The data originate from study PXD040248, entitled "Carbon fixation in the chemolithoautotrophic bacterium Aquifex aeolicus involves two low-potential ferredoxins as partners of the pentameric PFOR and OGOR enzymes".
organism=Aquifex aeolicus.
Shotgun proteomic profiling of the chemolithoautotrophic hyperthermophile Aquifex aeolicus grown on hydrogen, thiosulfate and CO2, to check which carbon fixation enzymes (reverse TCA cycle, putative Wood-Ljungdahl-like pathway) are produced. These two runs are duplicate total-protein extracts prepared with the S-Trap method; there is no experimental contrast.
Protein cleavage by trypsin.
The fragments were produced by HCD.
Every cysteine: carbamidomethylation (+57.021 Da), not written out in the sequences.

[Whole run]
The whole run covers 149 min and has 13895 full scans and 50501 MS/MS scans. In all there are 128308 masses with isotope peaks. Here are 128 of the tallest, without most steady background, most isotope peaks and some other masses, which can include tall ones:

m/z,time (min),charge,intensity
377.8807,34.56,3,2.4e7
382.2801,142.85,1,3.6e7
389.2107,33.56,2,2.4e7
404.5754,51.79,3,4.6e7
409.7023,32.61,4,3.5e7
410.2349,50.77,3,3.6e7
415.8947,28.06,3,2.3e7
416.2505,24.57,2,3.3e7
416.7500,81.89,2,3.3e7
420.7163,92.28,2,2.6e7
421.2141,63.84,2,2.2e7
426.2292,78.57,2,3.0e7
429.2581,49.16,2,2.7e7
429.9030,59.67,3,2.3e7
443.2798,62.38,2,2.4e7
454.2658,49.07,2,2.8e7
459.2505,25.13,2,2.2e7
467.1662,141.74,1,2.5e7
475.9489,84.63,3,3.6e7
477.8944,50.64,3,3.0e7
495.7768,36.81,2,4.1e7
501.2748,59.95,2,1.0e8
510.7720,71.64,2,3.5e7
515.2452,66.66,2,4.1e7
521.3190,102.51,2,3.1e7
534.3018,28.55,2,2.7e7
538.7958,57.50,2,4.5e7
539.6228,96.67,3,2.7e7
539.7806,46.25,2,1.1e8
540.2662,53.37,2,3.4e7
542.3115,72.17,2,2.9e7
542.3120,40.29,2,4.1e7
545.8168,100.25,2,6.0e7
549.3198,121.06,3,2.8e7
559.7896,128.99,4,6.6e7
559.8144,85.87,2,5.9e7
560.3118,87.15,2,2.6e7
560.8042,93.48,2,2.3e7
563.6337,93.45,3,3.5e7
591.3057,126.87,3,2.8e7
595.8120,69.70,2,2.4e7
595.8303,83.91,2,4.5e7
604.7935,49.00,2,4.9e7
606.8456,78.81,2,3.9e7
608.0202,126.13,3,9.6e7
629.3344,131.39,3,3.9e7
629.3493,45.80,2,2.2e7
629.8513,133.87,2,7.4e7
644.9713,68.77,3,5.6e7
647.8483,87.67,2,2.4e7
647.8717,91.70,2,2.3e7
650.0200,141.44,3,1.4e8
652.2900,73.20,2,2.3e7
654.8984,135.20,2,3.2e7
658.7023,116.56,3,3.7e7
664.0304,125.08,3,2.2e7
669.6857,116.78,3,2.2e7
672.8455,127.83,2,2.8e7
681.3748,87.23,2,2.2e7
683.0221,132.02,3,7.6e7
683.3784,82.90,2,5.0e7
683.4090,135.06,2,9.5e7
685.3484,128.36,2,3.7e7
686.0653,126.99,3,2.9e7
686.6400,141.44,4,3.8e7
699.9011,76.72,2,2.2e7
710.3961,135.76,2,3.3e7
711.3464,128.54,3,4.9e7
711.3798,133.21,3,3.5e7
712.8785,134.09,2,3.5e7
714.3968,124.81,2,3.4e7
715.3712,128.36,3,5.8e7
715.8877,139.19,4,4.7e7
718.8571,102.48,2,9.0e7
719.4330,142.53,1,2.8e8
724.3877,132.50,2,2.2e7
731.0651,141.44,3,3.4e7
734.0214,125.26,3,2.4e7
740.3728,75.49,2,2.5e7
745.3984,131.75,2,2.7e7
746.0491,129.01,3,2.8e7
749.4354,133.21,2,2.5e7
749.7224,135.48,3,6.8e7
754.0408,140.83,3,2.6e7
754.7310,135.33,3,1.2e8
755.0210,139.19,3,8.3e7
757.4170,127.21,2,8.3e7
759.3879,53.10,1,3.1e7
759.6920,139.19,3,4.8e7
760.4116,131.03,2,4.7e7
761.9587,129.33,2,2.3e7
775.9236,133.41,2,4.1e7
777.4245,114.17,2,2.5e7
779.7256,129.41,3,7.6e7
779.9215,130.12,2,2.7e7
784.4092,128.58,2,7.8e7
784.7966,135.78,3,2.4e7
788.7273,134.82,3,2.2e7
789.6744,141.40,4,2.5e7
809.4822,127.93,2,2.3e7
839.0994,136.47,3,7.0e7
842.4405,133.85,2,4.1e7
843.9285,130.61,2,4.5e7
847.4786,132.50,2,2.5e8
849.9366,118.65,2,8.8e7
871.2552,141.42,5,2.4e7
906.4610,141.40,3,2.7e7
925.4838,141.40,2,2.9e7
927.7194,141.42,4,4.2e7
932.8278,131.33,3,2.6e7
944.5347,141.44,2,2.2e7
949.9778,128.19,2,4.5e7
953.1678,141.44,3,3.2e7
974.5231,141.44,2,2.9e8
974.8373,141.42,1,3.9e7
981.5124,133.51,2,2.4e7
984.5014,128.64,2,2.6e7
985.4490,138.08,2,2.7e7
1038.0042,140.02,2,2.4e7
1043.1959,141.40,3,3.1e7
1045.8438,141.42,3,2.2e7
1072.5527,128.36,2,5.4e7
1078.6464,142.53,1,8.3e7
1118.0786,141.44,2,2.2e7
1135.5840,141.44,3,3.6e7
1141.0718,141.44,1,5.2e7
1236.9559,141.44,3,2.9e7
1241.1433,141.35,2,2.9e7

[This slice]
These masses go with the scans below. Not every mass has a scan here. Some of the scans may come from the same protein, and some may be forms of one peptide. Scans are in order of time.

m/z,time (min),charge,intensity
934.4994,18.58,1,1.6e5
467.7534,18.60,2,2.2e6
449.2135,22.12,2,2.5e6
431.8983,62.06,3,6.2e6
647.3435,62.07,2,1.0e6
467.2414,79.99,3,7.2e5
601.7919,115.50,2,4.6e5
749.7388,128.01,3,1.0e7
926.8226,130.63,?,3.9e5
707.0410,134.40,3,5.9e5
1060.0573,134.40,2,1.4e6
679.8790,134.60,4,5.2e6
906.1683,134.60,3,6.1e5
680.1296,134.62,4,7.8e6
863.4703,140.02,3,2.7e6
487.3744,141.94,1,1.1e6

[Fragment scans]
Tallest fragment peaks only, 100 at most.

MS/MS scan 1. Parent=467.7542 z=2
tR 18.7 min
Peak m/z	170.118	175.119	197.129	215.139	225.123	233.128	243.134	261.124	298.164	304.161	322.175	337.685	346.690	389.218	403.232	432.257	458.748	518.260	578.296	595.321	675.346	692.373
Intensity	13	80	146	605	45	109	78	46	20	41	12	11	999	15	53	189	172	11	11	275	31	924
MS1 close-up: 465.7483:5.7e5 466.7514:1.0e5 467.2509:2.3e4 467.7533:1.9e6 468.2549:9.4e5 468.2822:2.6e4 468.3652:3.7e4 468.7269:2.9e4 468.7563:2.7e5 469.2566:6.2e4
Assignments: y1 (175.119) | a2 (215.139) | b2-H2O (225.123) | int(PY-CO) (233.128) | b2 (243.134) | int(PY) (261.124) | y4++ (298.164) | y2 (304.161) | b3-H2O (322.175) | y5-H2O++ (337.685) | y5++ (346.690) | int(PYK) (389.218) | y6++ (403.232) | y3 (432.257) | precursor-H2O++ (458.748) | int(PYKE) (518.260) | y4-NH3 (578.296) | y4 (595.321) | y5-NH3 (675.346) | y5 (692.373)
Leading candidate: ELPYKER (prob. 99%)
Protein: 5-methyltetrahydropteroyltriglutamate--homocysteine methyltransferase (metE, O67606)

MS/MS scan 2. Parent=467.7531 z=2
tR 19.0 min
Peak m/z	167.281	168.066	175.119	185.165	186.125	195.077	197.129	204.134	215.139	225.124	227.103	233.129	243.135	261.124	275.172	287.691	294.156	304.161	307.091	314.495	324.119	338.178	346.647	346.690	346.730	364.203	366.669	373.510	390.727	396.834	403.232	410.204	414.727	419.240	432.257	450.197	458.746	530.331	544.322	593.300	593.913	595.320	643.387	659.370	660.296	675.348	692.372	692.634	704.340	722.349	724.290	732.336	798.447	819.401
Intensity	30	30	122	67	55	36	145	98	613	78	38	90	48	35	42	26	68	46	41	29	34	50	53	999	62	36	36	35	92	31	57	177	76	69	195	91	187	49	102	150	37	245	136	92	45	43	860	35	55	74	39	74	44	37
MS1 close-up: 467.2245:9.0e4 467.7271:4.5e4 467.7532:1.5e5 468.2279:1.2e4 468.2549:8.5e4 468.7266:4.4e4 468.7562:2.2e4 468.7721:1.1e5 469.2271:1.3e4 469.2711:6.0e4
Same precursor as scan 1 and at about the same time. The peaks in common include scan 1's b2, y1, y2, y3, y4, y5, y5++ and y6++.
Assignments: y1 (175.119) | a2 (215.139) | b2-H2O (225.124) | int(PY-CO) (233.129) | b2 (243.135) | int(PY) (261.124) | y2 (304.161) | y5-NH3++ (338.178) | y5++ (346.690) | y6++ (403.232) | y3 (432.257) | precursor-H2O++ (458.746) | y4 (595.320) | y5-NH3 (675.348) | y5 (692.372)
Leading candidate: ELPYKER (prob. 99%)
Protein: 5-methyltetrahydropteroyltriglutamate--homocysteine methyltransferase (metE, O67606)
Likely interfering peptide: NPEGNFAGK, charge 2, m/z 467.23; its peaks: y2 (204.134) | y3 (275.172) | y6 (593.300) | y7 (722.349) | y8 (819.401)

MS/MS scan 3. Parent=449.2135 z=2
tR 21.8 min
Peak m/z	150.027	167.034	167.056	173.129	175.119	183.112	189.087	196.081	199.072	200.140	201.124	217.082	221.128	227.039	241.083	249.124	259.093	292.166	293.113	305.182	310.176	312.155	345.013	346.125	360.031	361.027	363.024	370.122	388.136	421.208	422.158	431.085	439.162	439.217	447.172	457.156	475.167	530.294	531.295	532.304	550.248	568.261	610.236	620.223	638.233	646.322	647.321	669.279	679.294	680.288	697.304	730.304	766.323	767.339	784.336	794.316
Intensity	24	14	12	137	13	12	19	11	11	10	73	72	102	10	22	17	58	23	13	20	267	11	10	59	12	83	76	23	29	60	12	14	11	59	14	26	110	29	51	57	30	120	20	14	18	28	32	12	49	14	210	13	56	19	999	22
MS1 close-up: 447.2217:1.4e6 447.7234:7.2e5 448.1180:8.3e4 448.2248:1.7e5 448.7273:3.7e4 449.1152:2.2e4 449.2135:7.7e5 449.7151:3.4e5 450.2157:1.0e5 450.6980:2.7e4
Assignments: a2 (173.129) | b2-H2O (183.112) | int(SE-CO) (189.087) | int(SE-H2O) (199.072) | b2 (201.124) | int(SE) (217.082) | int(EE-H2O) (241.083) | int(EE) (259.093) | y2-H2O (292.166) | int(EY) (293.113) | y2 (310.176) | b3-H2O (312.155) | int(SEE) (346.125) | int(EEE-H2O) (370.122) | int(EEE) (388.136) | y3-H2O (421.208) | int(EEY) (422.158) | y3 (439.217) | int(SEEE) (475.167) | y4-H2O (550.248) | y4 (568.261) | y5-H2O (679.294) | y5 (697.304) | y6-H2O (766.323) | y6 (784.336)
Leading candidate: ISEEEYK (prob. 75%); LSEEEYK (prob. 25%)
Mass alone cannot separate the I and L versions.
Protein: 5-methyltetrahydropteroyltriglutamate--homocysteine methyltransferase (metE, O67606)

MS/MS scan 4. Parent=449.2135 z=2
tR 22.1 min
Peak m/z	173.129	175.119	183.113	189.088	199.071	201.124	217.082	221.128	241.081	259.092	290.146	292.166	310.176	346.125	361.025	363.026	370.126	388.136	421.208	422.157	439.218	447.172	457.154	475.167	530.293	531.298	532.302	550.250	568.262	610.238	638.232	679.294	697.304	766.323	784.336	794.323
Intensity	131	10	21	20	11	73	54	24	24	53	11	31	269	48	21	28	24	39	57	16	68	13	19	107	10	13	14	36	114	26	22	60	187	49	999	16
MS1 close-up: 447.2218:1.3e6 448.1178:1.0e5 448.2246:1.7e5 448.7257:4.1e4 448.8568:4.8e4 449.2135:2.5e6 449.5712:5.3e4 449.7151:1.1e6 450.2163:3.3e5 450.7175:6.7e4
Assignments: a2 (173.129) | b2-H2O (183.113) | int(SE-CO) (189.088) | int(SE-H2O) (199.071) | b2 (201.124) | int(SE) (217.082) | int(EE-H2O) (241.081) | int(EE) (259.092) | y2-H2O (292.166) | y2 (310.176) | int(SEE) (346.125) | int(EEE-H2O) (370.126) | int(EEE) (388.136) | y3-H2O (421.208) | int(EEY) (422.157) | y3 (439.218) | int(SEEE) (475.167) | y4-H2O (550.250) | y4 (568.262) | y5-H2O (679.294) | y5 (697.304) | y6-H2O (766.323) | y6 (784.336)
Leading candidate: ISEEEYK (prob. 75%); LSEEEYK (prob. 25%)
Mass alone cannot separate the I and L versions.
Protein: 5-methyltetrahydropteroyltriglutamate--homocysteine methyltransferase (metE, O67606)

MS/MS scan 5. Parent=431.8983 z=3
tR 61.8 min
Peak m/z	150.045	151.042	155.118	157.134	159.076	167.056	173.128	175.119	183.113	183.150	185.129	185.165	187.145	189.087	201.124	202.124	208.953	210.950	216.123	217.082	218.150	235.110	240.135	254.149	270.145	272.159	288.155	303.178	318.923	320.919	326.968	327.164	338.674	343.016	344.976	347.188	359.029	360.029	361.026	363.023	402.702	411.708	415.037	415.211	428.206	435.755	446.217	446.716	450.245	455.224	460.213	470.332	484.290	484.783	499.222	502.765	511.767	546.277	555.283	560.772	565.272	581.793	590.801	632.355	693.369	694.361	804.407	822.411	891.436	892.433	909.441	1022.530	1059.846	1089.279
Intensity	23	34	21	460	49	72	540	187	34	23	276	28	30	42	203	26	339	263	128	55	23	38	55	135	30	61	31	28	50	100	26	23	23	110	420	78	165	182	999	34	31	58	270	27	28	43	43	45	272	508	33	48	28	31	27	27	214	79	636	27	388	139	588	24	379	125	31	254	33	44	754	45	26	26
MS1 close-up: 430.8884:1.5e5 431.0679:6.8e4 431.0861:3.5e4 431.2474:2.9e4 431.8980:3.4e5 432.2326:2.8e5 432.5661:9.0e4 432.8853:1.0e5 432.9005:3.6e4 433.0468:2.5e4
Assignments: a2 (157.134) | int(AS) (159.076) | int(SL-CO) (173.128) | y1 (175.119) | int(SL-H2O) (183.113) | b2 (185.129) | int(SE-CO) (189.087) | int(SL) (201.124) | int(SE) (217.082) | b3-H2O (254.149) | int(SLS-H2O) (270.145) | b3 (272.159) | int(SLS) (288.155) | y2 (303.178) | y5-NH3++ (338.674) | y5++ (347.188) | y6-H2O++ (402.702) | y6++ (411.708) | y7-H2O++ (446.217) | y7-NH3++ (446.716) | y3 (450.245) | y7++ (455.224) | y8-H2O++ (502.765) | y8++ (511.767) | y9-H2O++ (546.277) | y9++ (555.283) | y4 (565.272) | y10-H2O++ (581.793) | y10++ (590.801) | y5 (693.369) | y6 (822.411) | y7-H2O (891.436) | y7 (909.441) | y8 (1022.530)
Leading candidate: LASLSEKDFQR (prob. 99%)
Protein: 5-methyltetrahydropteroyltriglutamate--homocysteine methyltransferase (metE, O67606)

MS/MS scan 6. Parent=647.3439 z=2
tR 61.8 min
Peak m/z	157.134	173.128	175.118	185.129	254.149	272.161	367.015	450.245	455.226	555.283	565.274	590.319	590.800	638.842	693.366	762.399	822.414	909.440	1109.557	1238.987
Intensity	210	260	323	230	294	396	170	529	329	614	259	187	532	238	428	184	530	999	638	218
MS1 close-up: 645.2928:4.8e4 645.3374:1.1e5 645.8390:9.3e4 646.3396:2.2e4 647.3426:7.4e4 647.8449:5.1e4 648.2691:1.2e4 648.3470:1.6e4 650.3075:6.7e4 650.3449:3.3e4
The same neutral mass as scan 5, at another charge and at about the same time. Recurring here: that scan's y3, y4, y5, y6, y7, y7++, y9++ and y10++.
Assignments: a2 (157.134) | y1 (175.118) | b2 (185.129) | b3-H2O (254.149) | b3 (272.161) | y3 (450.245) | y7++ (455.226) | y9++ (555.283) | y4 (565.274) | y10++ (590.800) | y5 (693.366) | y6 (822.414) | y7 (909.440) | y9 (1109.557)
Leading candidate: LASLSEKDFQR (prob. 99%)
Protein: 5-methyltetrahydropteroyltriglutamate--homocysteine methyltransferase (metE, O67606)

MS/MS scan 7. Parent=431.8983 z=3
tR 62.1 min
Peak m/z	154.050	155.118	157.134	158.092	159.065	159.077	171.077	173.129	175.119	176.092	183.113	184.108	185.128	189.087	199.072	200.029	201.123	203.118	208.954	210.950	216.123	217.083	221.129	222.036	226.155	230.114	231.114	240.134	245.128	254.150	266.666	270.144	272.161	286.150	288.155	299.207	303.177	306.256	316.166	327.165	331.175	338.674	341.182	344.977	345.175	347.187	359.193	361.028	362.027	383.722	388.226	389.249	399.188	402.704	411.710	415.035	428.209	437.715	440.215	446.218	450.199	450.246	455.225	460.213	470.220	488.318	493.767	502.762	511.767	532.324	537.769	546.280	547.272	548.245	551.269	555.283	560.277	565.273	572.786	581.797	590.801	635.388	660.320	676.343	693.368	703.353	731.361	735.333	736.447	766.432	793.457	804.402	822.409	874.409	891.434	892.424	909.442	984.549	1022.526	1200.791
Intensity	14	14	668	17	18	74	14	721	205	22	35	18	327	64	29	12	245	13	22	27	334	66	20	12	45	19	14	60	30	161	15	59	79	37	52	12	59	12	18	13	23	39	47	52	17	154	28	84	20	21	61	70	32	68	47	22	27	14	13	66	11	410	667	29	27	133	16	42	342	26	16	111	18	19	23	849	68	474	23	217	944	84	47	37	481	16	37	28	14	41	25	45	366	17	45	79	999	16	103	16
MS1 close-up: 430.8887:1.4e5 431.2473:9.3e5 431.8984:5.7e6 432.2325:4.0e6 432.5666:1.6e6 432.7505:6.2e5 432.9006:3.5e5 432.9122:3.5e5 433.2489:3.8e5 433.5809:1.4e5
Same precursor as scan 5 and at about the same time. Shared peaks include that scan's y6, y6++, y7, y7++, y8, y8++, y9++ and y10++.
Assignments: a2 (157.134) | y1-NH3 (158.092) | int(AS) (159.077) | int(SL-CO) (173.129) | y1 (175.119) | int(SL-H2O) (183.113) | b2 (185.128) | int(SE-CO) (189.087) | int(SE-H2O) (199.072) | int(SL) (201.123) | int(SE) (217.083) | b3-H2O (254.150) | int(SLS-H2O) (270.144) | b3 (272.161) | y2-NH3 (286.150) | int(SLS) (288.155) | y2 (303.177) | int(SEK-H2O) (327.165) | y5-NH3++ (338.674) | int(SEK) (345.175) | y5++ (347.187) | int(ASLS) (359.193) | y6-H2O++ (402.704) | y6++ (411.710) | y7-H2O++ (446.218) | y3 (450.246) | y7++ (455.225) | y8-H2O++ (502.762) | y8++ (511.767) | y9-H2O++ (546.280) | y4-NH3 (548.245) | y9++ (555.283) | y4 (565.273) | y10-H2O++ (581.797) | y10++ (590.801) | y5-NH3 (676.343) | y5 (693.368) | y6-H2O (804.402) | y6 (822.409) | y7-H2O (891.434) | y7-NH3 (892.424) | y7 (909.442) | y8 (1022.526)
Leading candidate: LASLSEKDFQR (prob. 99%)
Protein: 5-methyltetrahydropteroyltriglutamate--homocysteine methyltransferase (metE, O67606)

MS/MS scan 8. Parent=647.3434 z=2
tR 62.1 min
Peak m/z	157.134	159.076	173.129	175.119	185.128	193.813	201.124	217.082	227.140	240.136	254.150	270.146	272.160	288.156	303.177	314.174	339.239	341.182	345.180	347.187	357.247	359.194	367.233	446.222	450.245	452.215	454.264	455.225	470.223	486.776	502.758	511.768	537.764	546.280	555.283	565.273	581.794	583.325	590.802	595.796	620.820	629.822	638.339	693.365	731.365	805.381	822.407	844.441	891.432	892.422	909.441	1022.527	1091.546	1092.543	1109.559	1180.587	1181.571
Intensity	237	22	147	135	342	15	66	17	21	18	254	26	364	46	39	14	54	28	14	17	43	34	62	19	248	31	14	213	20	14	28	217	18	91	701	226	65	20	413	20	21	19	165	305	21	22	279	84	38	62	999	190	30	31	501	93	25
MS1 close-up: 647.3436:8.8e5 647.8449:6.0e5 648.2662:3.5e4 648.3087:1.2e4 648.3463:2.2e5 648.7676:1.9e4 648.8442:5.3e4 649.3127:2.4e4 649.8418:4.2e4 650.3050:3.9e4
Same neutral mass as scan 5, in a different charge state and at about the same time. Recurring here: that scan's y5++, y6, y7, y7++, y8, y8++, y9++ and y10++.
Assignments: a2 (157.134) | int(AS) (159.076) | int(SL-CO) (173.129) | y1 (175.119) | b2 (185.128) | int(SL) (201.124) | int(SE) (217.082) | b3-H2O (254.150) | int(SLS-H2O) (270.146) | b3 (272.160) | int(SLS) (288.156) | y2 (303.177) | y5++ (347.187) | int(ASLS) (359.194) | b4-H2O (367.233) | y7-H2O++ (446.222) | y3 (450.245) | b5-H2O (454.264) | y7++ (455.225) | y8-H2O++ (502.758) | y8++ (511.768) | y9-H2O++ (546.280) | y9++ (555.283) | y4 (565.273) | y10-H2O++ (581.794) | y10++ (590.802) | precursor-H2O++ (638.339) | y5 (693.365) | y6-NH3 (805.381) | y6 (822.407) | b8 (844.441) | y7-H2O (891.432) | y7-NH3 (892.422) | y7 (909.441) | y8 (1022.527) | y9-H2O (1091.546) | y9-H2O M+1 (1092.543) | y9 (1109.559) | y10 (1180.587)
Leading candidate: LASLSEKDFQR (prob. 99%)
Protein: 5-methyltetrahydropteroyltriglutamate--homocysteine methyltransferase (metE, O67606)

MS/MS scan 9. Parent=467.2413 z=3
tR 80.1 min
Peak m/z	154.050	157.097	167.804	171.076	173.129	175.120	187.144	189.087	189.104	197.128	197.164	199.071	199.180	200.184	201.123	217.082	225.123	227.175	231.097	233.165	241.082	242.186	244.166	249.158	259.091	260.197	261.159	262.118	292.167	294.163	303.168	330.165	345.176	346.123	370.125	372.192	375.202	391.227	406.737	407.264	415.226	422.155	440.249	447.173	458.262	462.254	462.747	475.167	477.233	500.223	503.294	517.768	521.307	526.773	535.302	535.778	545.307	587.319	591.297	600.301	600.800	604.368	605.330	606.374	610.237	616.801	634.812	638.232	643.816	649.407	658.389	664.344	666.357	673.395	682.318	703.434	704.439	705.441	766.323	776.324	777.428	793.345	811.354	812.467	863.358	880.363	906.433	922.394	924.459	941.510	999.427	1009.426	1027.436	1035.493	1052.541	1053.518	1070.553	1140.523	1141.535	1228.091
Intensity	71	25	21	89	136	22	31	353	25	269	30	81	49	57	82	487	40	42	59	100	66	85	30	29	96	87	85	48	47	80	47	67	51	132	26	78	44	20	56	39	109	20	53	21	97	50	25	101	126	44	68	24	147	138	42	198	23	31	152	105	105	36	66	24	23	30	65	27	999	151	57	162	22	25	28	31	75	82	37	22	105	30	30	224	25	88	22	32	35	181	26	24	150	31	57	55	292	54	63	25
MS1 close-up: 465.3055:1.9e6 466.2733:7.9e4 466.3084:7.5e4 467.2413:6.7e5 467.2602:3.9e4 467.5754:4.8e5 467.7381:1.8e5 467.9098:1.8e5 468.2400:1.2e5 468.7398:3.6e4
Assignments: a2 (173.129) | int(SE-CO) (189.087) | int(SE-H2O) (199.071) | b2 (201.123) | int(SE) (217.082) | int(EE-CO) (231.097) | int(EE-H2O) (241.082) | y2-H2O (242.186) | int(EE) (259.091) | y2 (260.197) | y4++ (261.159) | int(NF) (262.118) | int(YK) (292.167) | b3 (330.165) | int(SEE) (346.123) | int(NFI) (375.202) | y6++ (406.737) | y3 (407.264) | int(EEY) (422.155) | y7-H2O++ (462.254) | y7-NH3++ (462.747) | int(SEEE) (475.167) | y4-H2O (503.294) | y4 (521.307) | y8-H2O++ (526.773) | y8++ (535.778) | y9-H2O++ (591.297) | y9++ (600.301) | y9++ M+1 (600.800) | y10-H2O++ (634.812) | y10++ (643.816) | y5 (649.407) | y6 (812.467) | y7 (941.510) | y8-H2O (1052.541) | y8-NH3 (1053.518) | y8 (1070.553) | b9 (1140.523) | b9 M+1 (1141.535)
Leading candidate: ISEEEYKNFIK (prob. 99%)
Protein: 5-methyltetrahydropteroyltriglutamate--homocysteine methyltransferase (metE, O67606)

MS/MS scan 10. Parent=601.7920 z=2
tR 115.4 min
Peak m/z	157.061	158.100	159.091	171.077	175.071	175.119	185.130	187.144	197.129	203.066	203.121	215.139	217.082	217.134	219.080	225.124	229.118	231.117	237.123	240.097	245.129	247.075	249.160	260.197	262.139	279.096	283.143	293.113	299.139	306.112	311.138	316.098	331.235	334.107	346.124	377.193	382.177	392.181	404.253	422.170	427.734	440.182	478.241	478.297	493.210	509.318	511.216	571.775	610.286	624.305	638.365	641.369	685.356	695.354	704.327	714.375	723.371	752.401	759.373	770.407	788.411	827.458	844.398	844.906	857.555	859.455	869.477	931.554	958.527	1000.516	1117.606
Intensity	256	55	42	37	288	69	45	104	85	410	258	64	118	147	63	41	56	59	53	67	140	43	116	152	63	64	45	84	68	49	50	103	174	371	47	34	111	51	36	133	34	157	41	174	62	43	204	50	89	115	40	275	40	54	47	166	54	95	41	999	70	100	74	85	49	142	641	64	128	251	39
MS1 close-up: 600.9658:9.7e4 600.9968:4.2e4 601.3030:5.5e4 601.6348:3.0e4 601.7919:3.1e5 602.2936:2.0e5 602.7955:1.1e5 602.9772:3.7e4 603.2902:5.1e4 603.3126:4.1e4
Assignments: a2 (175.071) | int(AI) (185.130) | b2 (203.066) | int(MV-CO) (203.121) | int(DM-CO) (219.080) | int(VE) (229.118) | int(MV) (231.117) | int(DM) (247.075) | y2 (260.197) | int(YF-CO) (283.143) | int(EY) (293.113) | a3 (306.112) | int(YF) (311.138) | b3-H2O (316.098) | y3 (331.235) | b3 (334.107) | y6-NH3++ (377.193) | int(YFA) (382.177) | int(VEY) (392.181) | int(EYF-H2O) (422.170) | int(EYF) (440.182) | y4 (478.297) | int(EYFA) (511.216) | y5 (641.369) | y6-H2O (752.401) | y6 (770.407) | y7 (869.477) | y8 (1000.516)
Leading candidate: SDMVEYFAIK (prob. 99%)
Protein: 5-methyltetrahydropteroyltriglutamate--homocysteine methyltransferase (metE, O67606)

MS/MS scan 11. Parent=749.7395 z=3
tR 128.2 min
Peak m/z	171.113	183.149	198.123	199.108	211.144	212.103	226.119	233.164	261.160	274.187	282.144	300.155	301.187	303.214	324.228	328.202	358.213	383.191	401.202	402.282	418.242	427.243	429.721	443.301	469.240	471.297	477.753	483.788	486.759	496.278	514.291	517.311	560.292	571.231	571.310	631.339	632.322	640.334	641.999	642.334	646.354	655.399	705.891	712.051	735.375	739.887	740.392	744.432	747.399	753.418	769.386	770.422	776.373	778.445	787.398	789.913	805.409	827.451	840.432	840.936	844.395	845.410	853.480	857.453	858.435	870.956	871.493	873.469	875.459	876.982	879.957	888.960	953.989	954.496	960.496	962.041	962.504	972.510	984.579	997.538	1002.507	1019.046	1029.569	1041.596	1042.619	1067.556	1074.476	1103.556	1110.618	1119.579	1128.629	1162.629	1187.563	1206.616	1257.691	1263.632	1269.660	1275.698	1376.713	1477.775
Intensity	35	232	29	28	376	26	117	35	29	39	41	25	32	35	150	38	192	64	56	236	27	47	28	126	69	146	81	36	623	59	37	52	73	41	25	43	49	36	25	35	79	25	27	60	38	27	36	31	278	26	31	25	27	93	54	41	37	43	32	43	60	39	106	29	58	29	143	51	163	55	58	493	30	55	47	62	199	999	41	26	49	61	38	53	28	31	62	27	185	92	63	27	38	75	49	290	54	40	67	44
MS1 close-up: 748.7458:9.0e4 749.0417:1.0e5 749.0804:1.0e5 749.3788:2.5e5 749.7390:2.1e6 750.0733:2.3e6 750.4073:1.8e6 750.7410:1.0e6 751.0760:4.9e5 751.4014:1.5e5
Assignments: int(IG) (171.113) | a2 (183.149) | int(PQ-CO) (198.123) | int(PT) (199.108) | b2 (211.144) | int(PQ) (226.119) | int(LF-CO) (233.164) | int(LF) (261.160) | int(PTT-H2O) (282.144) | int(PTT) (300.155) | y2 (303.214) | b3 (324.228) | int(PLF) (358.213) | int(PTTT) (401.202) | y3 (402.282) | y7-NH3++ (429.721) | a4 (443.301) | b4 (471.297) | y8-H2O++ (477.753) | y8++ (486.759) | int(PTTTI) (514.291) | y4 (517.311) | y9++ (560.292) | int(PQTED) (571.231) | int(PTTTIG) (571.310) | y11++ (632.322) | y17+++ (641.999) | y17+++ M+1 (642.334) | y5 (646.354) | y6 (747.399) | y14++ (789.913) | y15++ (840.432) | y15++ M+1 (840.936) | b8-H2O (853.480) | y7-H2O (857.453) | y7-NH3 (858.435) | b8 (871.493) | y7 (875.459) | y16-H2O++ (879.957) | y16++ (888.960) | y17-NH3++ (953.989) | y8-H2O (954.496) | y8 (972.510) | b9 (984.579) | b10 (1041.596) | y19++ (1067.556) | b11-H2O (1110.618) | y9 (1119.579) | b11 (1128.629) | y10 (1206.616) | b12-H2O (1257.691) | y11 (1263.632) | b12 (1275.698) | y12 (1376.713) | y13 (1477.775)
Leading candidate: LPLFPTTTIGSFPQTEDVRK (prob. 99%)
Protein: 5-methyltetrahydropteroyltriglutamate--homocysteine methyltransferase (metE, O67606)

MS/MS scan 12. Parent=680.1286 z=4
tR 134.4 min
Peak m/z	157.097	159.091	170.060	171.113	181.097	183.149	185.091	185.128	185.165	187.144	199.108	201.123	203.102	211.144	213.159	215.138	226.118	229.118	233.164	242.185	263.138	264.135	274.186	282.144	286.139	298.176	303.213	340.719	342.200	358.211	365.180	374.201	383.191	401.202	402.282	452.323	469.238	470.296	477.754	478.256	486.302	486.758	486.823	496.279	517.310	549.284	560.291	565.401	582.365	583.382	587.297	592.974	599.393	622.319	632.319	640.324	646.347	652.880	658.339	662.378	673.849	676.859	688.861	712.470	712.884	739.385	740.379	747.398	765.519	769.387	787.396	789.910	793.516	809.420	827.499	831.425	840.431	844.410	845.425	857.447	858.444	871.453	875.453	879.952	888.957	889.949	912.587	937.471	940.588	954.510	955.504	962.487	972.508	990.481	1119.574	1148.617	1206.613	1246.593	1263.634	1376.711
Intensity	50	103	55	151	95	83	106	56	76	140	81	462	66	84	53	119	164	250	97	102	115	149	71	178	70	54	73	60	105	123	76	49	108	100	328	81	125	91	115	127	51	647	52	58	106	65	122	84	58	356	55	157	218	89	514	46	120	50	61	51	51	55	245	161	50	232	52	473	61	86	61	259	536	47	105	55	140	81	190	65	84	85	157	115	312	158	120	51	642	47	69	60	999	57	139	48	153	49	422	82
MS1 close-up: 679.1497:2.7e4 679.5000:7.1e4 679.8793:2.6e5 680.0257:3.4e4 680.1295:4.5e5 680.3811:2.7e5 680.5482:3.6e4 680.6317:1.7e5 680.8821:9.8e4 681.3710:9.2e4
Assignments: int(IG) (171.113) | int(PT-H2O) (181.097) | int(LP-CO) (183.149) | int(TT-H2O) (185.091) | int(TI-CO) (187.144) | int(PT) (199.108) | a2 (201.123) | int(TT) (203.102) | int(LP) (211.144) | int(TI) (215.138) | int(PQ) (226.118) | b2 (229.118) | int(LK) (242.185) | y2 (303.213) | b6++ (340.719) | b3 (342.200) | int(PLF) (358.211) | y6++ (374.201) | int(PTTT) (401.202) | y3 (402.282) | int(LKLP) (452.323) | b4 (470.296) | y8-H2O++ (477.754) | y8-H2O++ M+1 (478.256) | y8++ (486.758) | y4 (517.310) | y9++ (560.291) | b5 (583.382) | y16+++ (592.974) | y11++ (632.319) | y5 (646.347) | b12-NH3++ (662.378) | y12++ (688.861) | y13++ (739.385) | y6 (747.398) | a7 (765.519) | y14++ (789.910) | b7 (793.516) | y15-H2O++ (831.425) | y15++ (840.431) | y7-H2O (857.447) | y7-H2O M+1 (858.444) | y7 (875.453) | y16-H2O++ (879.952) | y16++ (888.957) | a8 (912.587) | b8 (940.588) | y17++ (962.487) | y8 (972.508) | y9 (1119.574) | y10 (1206.613) | y11-NH3 (1246.593) | y11 (1263.634) | y12 (1376.711)
Leading candidate: DILKLPLFPTTTIGSFPQTEDVRK as its M+1 isotope (prob. 99%)
Protein: 5-methyltetrahydropteroyltriglutamate--homocysteine methyltransferase (metE, O67606)

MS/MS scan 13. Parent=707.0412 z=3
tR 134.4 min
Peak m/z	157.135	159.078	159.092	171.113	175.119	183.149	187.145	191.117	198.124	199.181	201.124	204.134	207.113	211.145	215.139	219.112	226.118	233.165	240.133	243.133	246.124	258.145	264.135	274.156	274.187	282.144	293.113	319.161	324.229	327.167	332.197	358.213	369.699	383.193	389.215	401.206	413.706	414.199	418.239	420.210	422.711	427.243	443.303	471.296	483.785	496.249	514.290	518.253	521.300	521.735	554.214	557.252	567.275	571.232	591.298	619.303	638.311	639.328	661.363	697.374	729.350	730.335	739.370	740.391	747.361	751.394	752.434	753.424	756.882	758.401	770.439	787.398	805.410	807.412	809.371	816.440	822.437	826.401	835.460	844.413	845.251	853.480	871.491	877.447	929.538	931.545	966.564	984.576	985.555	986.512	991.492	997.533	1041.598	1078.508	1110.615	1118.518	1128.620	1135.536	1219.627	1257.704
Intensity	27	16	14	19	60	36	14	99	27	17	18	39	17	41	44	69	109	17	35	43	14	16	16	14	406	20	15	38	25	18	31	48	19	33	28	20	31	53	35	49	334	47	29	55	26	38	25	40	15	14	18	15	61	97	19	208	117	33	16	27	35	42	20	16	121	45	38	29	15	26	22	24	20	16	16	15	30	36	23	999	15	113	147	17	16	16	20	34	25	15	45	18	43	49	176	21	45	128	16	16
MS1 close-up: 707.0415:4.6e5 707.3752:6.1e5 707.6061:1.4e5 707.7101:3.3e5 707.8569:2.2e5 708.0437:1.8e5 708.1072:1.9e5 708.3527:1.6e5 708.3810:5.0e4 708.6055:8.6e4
Compared with scan 11, this peptide measures about 128.09 Da lighter. Shared peaks include scan 11's b2, b3, b4, b8, b9, b10 and b11. Moved by the same mass: that scan's y2 to 175.119 (y1 here), y3 to 274.187 (y2 here), y4 to 389.215 (y3 here), y5 to 518.253 (y4 here), y6 to 619.303 (y5 here).
Assignments: int(IG) (171.113) | y1 (175.119) | a2 (183.149) | int(TI-CO) (187.145) | int(PQ-CO) (198.124) | b2 (211.145) | int(TI) (215.139) | int(PQ) (226.118) | int(IGS-H2O) (240.133) | int(IGS) (258.145) | y2 (274.187) | b3 (324.229) | int(PQT) (327.167) | int(PLF) (358.213) | y3 (389.215) | y7-H2O++ (413.706) | y7-NH3++ (414.199) | y7++ (422.711) | a4 (443.303) | b4 (471.296) | y8++ (496.249) | int(PTTTI) (514.290) | y4 (518.253) | int(PQTED) (571.232) | y5 (619.303) | y6-H2O (729.350) | y6-NH3 (730.335) | y6 (747.361) | b7-H2O (752.434) | b7 (770.439) | y7-H2O (826.401) | y7 (844.413) | b8-H2O (853.480) | b8 (871.491) | b9-H2O (966.564) | b9 (984.576) | y8 (991.492) | b10 (1041.598) | y9 (1078.508) | b11-H2O (1110.615) | y10-NH3 (1118.518) | b11 (1128.620) | y10 (1135.536)
Leading candidate: LPLFPTTTIGSFPQTEDVR (prob. 99%)
Protein: 5-methyltetrahydropteroyltriglutamate--homocysteine methyltransferase (metE, O67606)

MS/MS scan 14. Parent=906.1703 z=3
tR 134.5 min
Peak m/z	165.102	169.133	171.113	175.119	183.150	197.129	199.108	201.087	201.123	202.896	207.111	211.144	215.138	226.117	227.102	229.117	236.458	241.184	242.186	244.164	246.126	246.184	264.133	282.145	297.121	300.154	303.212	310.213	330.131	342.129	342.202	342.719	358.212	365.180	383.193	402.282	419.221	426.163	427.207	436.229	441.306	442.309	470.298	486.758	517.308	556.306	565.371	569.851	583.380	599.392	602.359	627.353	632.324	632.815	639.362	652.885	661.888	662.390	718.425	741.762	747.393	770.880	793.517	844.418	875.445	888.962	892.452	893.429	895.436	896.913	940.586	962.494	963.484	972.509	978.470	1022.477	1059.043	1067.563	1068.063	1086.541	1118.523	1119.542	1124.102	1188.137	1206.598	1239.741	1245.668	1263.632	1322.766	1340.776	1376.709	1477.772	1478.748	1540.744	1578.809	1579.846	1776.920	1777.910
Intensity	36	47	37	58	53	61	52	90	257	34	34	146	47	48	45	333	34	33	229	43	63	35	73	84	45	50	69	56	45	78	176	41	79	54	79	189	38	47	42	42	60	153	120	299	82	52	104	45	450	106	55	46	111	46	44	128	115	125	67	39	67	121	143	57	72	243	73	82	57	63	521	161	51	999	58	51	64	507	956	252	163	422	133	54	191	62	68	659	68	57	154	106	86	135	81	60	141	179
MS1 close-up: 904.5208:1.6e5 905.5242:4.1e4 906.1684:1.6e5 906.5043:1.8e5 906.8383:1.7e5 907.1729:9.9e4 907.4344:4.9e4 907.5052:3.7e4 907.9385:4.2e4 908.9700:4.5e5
Relative to scan 11, this peptide measures about 469.29 Da heavier. The peaks in common include that scan's y8++, y10, y11, y11++, y12, y13, y16++ and y19++. Moved by the same mass: that scan's b3 to 793.517 (b7 here), b4 to 940.586 (b8 here), b8 to 1340.776 (b12 here).
Assignments: int(IG) (171.113) | int(LP-CO) (183.150) | int(TI-H2O) (197.129) | int(PT) (199.108) | a2 (201.123) | int(LP) (211.144) | int(TI) (215.138) | int(PQ) (226.117) | b2 (229.117) | int(LK) (242.186) | int(PTT-H2O) (282.145) | int(PTT) (300.154) | y2 (303.212) | b3 (342.202) | int(PLF) (358.212) | y3 (402.282) | b4 (470.298) | y8++ (486.758) | y4 (517.308) | b5-H2O (565.371) | b10++ (569.851) | b5 (583.380) | y11++ (632.324) | b12-H2O++ (661.888) | b12-NH3++ (662.390) | b13-H2O++ (718.425) | y6 (747.393) | b7 (793.517) | y7 (875.445) | y16++ (888.962) | b8 (940.586) | y17++ (962.494) | y8 (972.509) | y19-NH3++ (1059.043) | y19++ (1067.563) | y19++ M+1 (1068.063) | y20++ (1124.102) | y21++ (1188.137) | y10 (1206.598) | b11 (1239.741) | y11 (1263.632) | b12-H2O (1322.766) | b12 (1340.776) | y12 (1376.709) | y13 (1477.772) | y14 (1578.809) | y16 (1776.920) | y16 M+1 (1777.910)
Leading candidate: DILKLPLFPTTTIGSFPQTEDVRK (prob. 99%)
Protein: 5-methyltetrahydropteroyltriglutamate--homocysteine methyltransferase (metE, O67606)

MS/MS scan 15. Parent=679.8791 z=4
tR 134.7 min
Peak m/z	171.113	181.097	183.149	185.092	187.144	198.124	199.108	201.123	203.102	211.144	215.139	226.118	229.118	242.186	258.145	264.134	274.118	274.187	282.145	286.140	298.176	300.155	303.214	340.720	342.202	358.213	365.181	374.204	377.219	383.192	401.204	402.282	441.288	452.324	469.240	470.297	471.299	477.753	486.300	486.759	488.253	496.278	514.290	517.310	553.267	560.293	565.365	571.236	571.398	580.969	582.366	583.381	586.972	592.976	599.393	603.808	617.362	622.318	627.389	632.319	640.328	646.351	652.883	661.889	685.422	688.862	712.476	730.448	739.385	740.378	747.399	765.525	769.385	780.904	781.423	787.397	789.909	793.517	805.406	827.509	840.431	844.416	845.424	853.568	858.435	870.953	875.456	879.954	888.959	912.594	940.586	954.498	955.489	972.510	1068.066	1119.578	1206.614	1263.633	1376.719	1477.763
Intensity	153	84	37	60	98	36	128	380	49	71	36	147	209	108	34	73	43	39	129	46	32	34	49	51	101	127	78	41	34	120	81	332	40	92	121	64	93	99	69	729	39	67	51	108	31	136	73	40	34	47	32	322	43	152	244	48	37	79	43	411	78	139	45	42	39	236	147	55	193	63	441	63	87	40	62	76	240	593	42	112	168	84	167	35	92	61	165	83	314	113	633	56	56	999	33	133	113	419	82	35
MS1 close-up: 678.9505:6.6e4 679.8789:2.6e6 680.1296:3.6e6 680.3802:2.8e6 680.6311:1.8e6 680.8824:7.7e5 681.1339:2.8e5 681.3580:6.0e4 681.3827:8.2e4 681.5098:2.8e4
The same neutral mass as scan 14, at another charge and at about the same time. Recurring here: that scan's y8, y8++, y10, y11, y11++, y12, y13 and y16++.
Assignments: int(IG) (171.113) | int(PT-H2O) (181.097) | int(LP-CO) (183.149) | int(TT-H2O) (185.092) | int(TI-CO) (187.144) | int(PQ-CO) (198.124) | int(PT) (199.108) | a2 (201.123) | int(TT) (203.102) | int(LP) (211.144) | int(TI) (215.139) | int(PQ) (226.118) | b2 (229.118) | int(LK) (242.186) | int(IGS) (258.145) | int(PTT-H2O) (282.145) | int(PTT) (300.155) | y2 (303.214) | b6++ (340.720) | b3 (342.202) | int(PLF) (358.213) | y6++ (374.204) | int(PTTT) (401.204) | y3 (402.282) | int(LKLP) (452.324) | b4 (470.297) | int(LPLF) (471.299) | y8-H2O++ (477.753) | y8++ (486.759) | int(PTTTI) (514.290) | y4 (517.310) | y9++ (560.293) | b5-H2O (565.365) | int(PQTED) (571.236) | b5 (583.381) | y16+++ (592.976) | y10++ (603.808) | y11++ (632.319) | y5 (646.351) | b12-H2O++ (661.889) | y12++ (688.862) | y13++ (739.385) | y6 (747.399) | a7 (765.525) | y14-H2O++ (780.904) | y14++ (789.909) | b7 (793.517) | y15++ (840.431) | y7-NH3 (858.435) | y7 (875.456) | y16-H2O++ (879.954) | y16++ (888.959) | a8 (912.594) | b8 (940.586) | y8-H2O (954.498) | y8-NH3 (955.489) | y8 (972.510) | y9 (1119.578) | y10 (1206.614) | y11 (1263.633) | y12 (1376.719) | y13 (1477.763)
Leading candidate: DILKLPLFPTTTIGSFPQTEDVRK (prob. 99%)
Protein: 5-methyltetrahydropteroyltriglutamate--homocysteine methyltransferase (metE, O67606)

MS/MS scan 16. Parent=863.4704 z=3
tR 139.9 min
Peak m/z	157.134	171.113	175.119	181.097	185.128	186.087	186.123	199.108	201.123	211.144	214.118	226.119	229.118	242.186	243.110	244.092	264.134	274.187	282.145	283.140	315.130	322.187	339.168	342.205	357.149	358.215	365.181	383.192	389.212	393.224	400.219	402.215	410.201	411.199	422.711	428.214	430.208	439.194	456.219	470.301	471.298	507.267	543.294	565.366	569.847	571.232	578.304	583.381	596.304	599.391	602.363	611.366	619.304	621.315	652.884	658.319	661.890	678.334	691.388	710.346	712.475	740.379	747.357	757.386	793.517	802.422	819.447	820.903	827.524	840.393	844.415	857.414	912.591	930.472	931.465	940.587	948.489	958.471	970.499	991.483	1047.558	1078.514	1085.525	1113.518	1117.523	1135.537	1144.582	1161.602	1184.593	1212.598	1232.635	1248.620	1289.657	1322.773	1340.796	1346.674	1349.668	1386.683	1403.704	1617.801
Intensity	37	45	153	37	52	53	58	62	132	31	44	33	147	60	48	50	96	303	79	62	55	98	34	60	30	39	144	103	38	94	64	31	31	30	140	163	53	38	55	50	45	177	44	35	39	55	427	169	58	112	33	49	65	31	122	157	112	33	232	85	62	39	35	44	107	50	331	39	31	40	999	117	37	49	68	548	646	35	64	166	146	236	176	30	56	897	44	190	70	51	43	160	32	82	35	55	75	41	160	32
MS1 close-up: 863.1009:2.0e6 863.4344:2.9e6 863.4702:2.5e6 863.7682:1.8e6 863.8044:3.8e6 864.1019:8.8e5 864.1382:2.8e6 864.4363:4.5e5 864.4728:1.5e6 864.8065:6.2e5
Relative to scan 15, this peptide measures about 128.10 Da lighter. Shared peaks include that scan's b2, b3, b4, b5, b7 and b8. Moved by the same mass: scan 15's y2 to 175.119 (y1 here), y3 to 274.187 (y2 here), y4 to 389.212 (y3 here), y6 to 619.304 (y5 here), y7 to 747.357 (y6 here).
Assignments: int(IG) (171.113) | y1 (175.119) | int(PT-H2O) (181.097) | int(PT) (199.108) | a2 (201.123) | int(LP) (211.144) | int(PQ) (226.119) | b2 (229.118) | int(LK) (242.186) | y2 (274.187) | b3 (342.205) | int(PLF) (358.215) | y6-H2O++ (365.181) | y3 (389.212) | y7++ (422.711) | b4 (470.301) | int(LPLF) (471.298) | b5-H2O (565.366) | b10++ (569.847) | int(PQTED) (571.232) | b5 (583.381) | b11-H2O++ (611.366) | y5 (619.304) | b12-H2O++ (661.890) | y6 (747.357) | b7 (793.517) | y7 (844.415) | a8 (912.591) | b8 (940.587) | y8 (991.483) | y9 (1078.514) | y10-H2O (1117.523) | y10 (1135.537) | y11 (1248.620) | b12-H2O (1322.773) | y12 (1349.668)
Leading candidate: DILKLPLFPTTTIGSFPQTEDVR (prob. 99%)
Protein: 5-methyltetrahydropteroyltriglutamate--homocysteine methyltransferase (metE, O67606)
Likely interfering peptide: LAGGEPANFLDVGGGANVEQIANAFR, charge 3, m/z 863.10; its peaks: b2 (185.128) | y2 (322.187) | y3 (393.224) | b5 (428.214) | y4 (507.267) | y5 (578.304) | b7 (596.304) | y6 (691.388) | b8 (710.346) | y7 (819.447) | b9 (857.414) | y8 (948.489) | b10 (970.499) | y9 (1047.558) | b11 (1085.525) | y10 (1161.602) | b12 (1184.593) | y11 (1232.635) | y12 (1289.657) | y13 (1346.674) | y14 (1403.704) | y16 (1617.801)

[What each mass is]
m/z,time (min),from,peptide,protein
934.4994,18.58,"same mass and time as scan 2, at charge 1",ELPYKER,metE
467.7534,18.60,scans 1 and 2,ELPYKER,metE
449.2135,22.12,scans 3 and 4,ISEEEYK (I or L uncertain),metE
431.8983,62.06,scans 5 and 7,LASLSEKDFQR,metE
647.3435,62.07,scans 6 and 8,LASLSEKDFQR,metE
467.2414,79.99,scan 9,ISEEEYKNFIK,metE
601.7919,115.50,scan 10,SDMVEYFAIK,metE
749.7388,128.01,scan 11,LPLFPTTTIGSFPQTEDVRK,metE
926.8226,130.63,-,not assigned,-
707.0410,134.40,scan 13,LPLFPTTTIGSFPQTEDVR,metE
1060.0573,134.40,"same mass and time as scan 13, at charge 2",LPLFPTTTIGSFPQTEDVR,metE
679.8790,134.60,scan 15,DILKLPLFPTTTIGSFPQTEDVRK,metE
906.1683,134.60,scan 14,DILKLPLFPTTTIGSFPQTEDVRK,metE
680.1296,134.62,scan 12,DILKLPLFPTTTIGSFPQTEDVRK as its M+1 isotope,metE
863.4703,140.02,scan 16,DILKLPLFPTTTIGSFPQTEDVR,metE
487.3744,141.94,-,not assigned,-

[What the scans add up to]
- Scans 1, 2, 3, 4, 5, 6, 7, 8, 9, 10, 11, 12, 13, 14, 15 and 16: 9 peptides of 5-methyltetrahydropteroyltriglutamate--homocysteine methyltransferase (metE, O67606). These scans cover residues 399-416, 422-445, 455-465 and 491-500 of its 761 residues.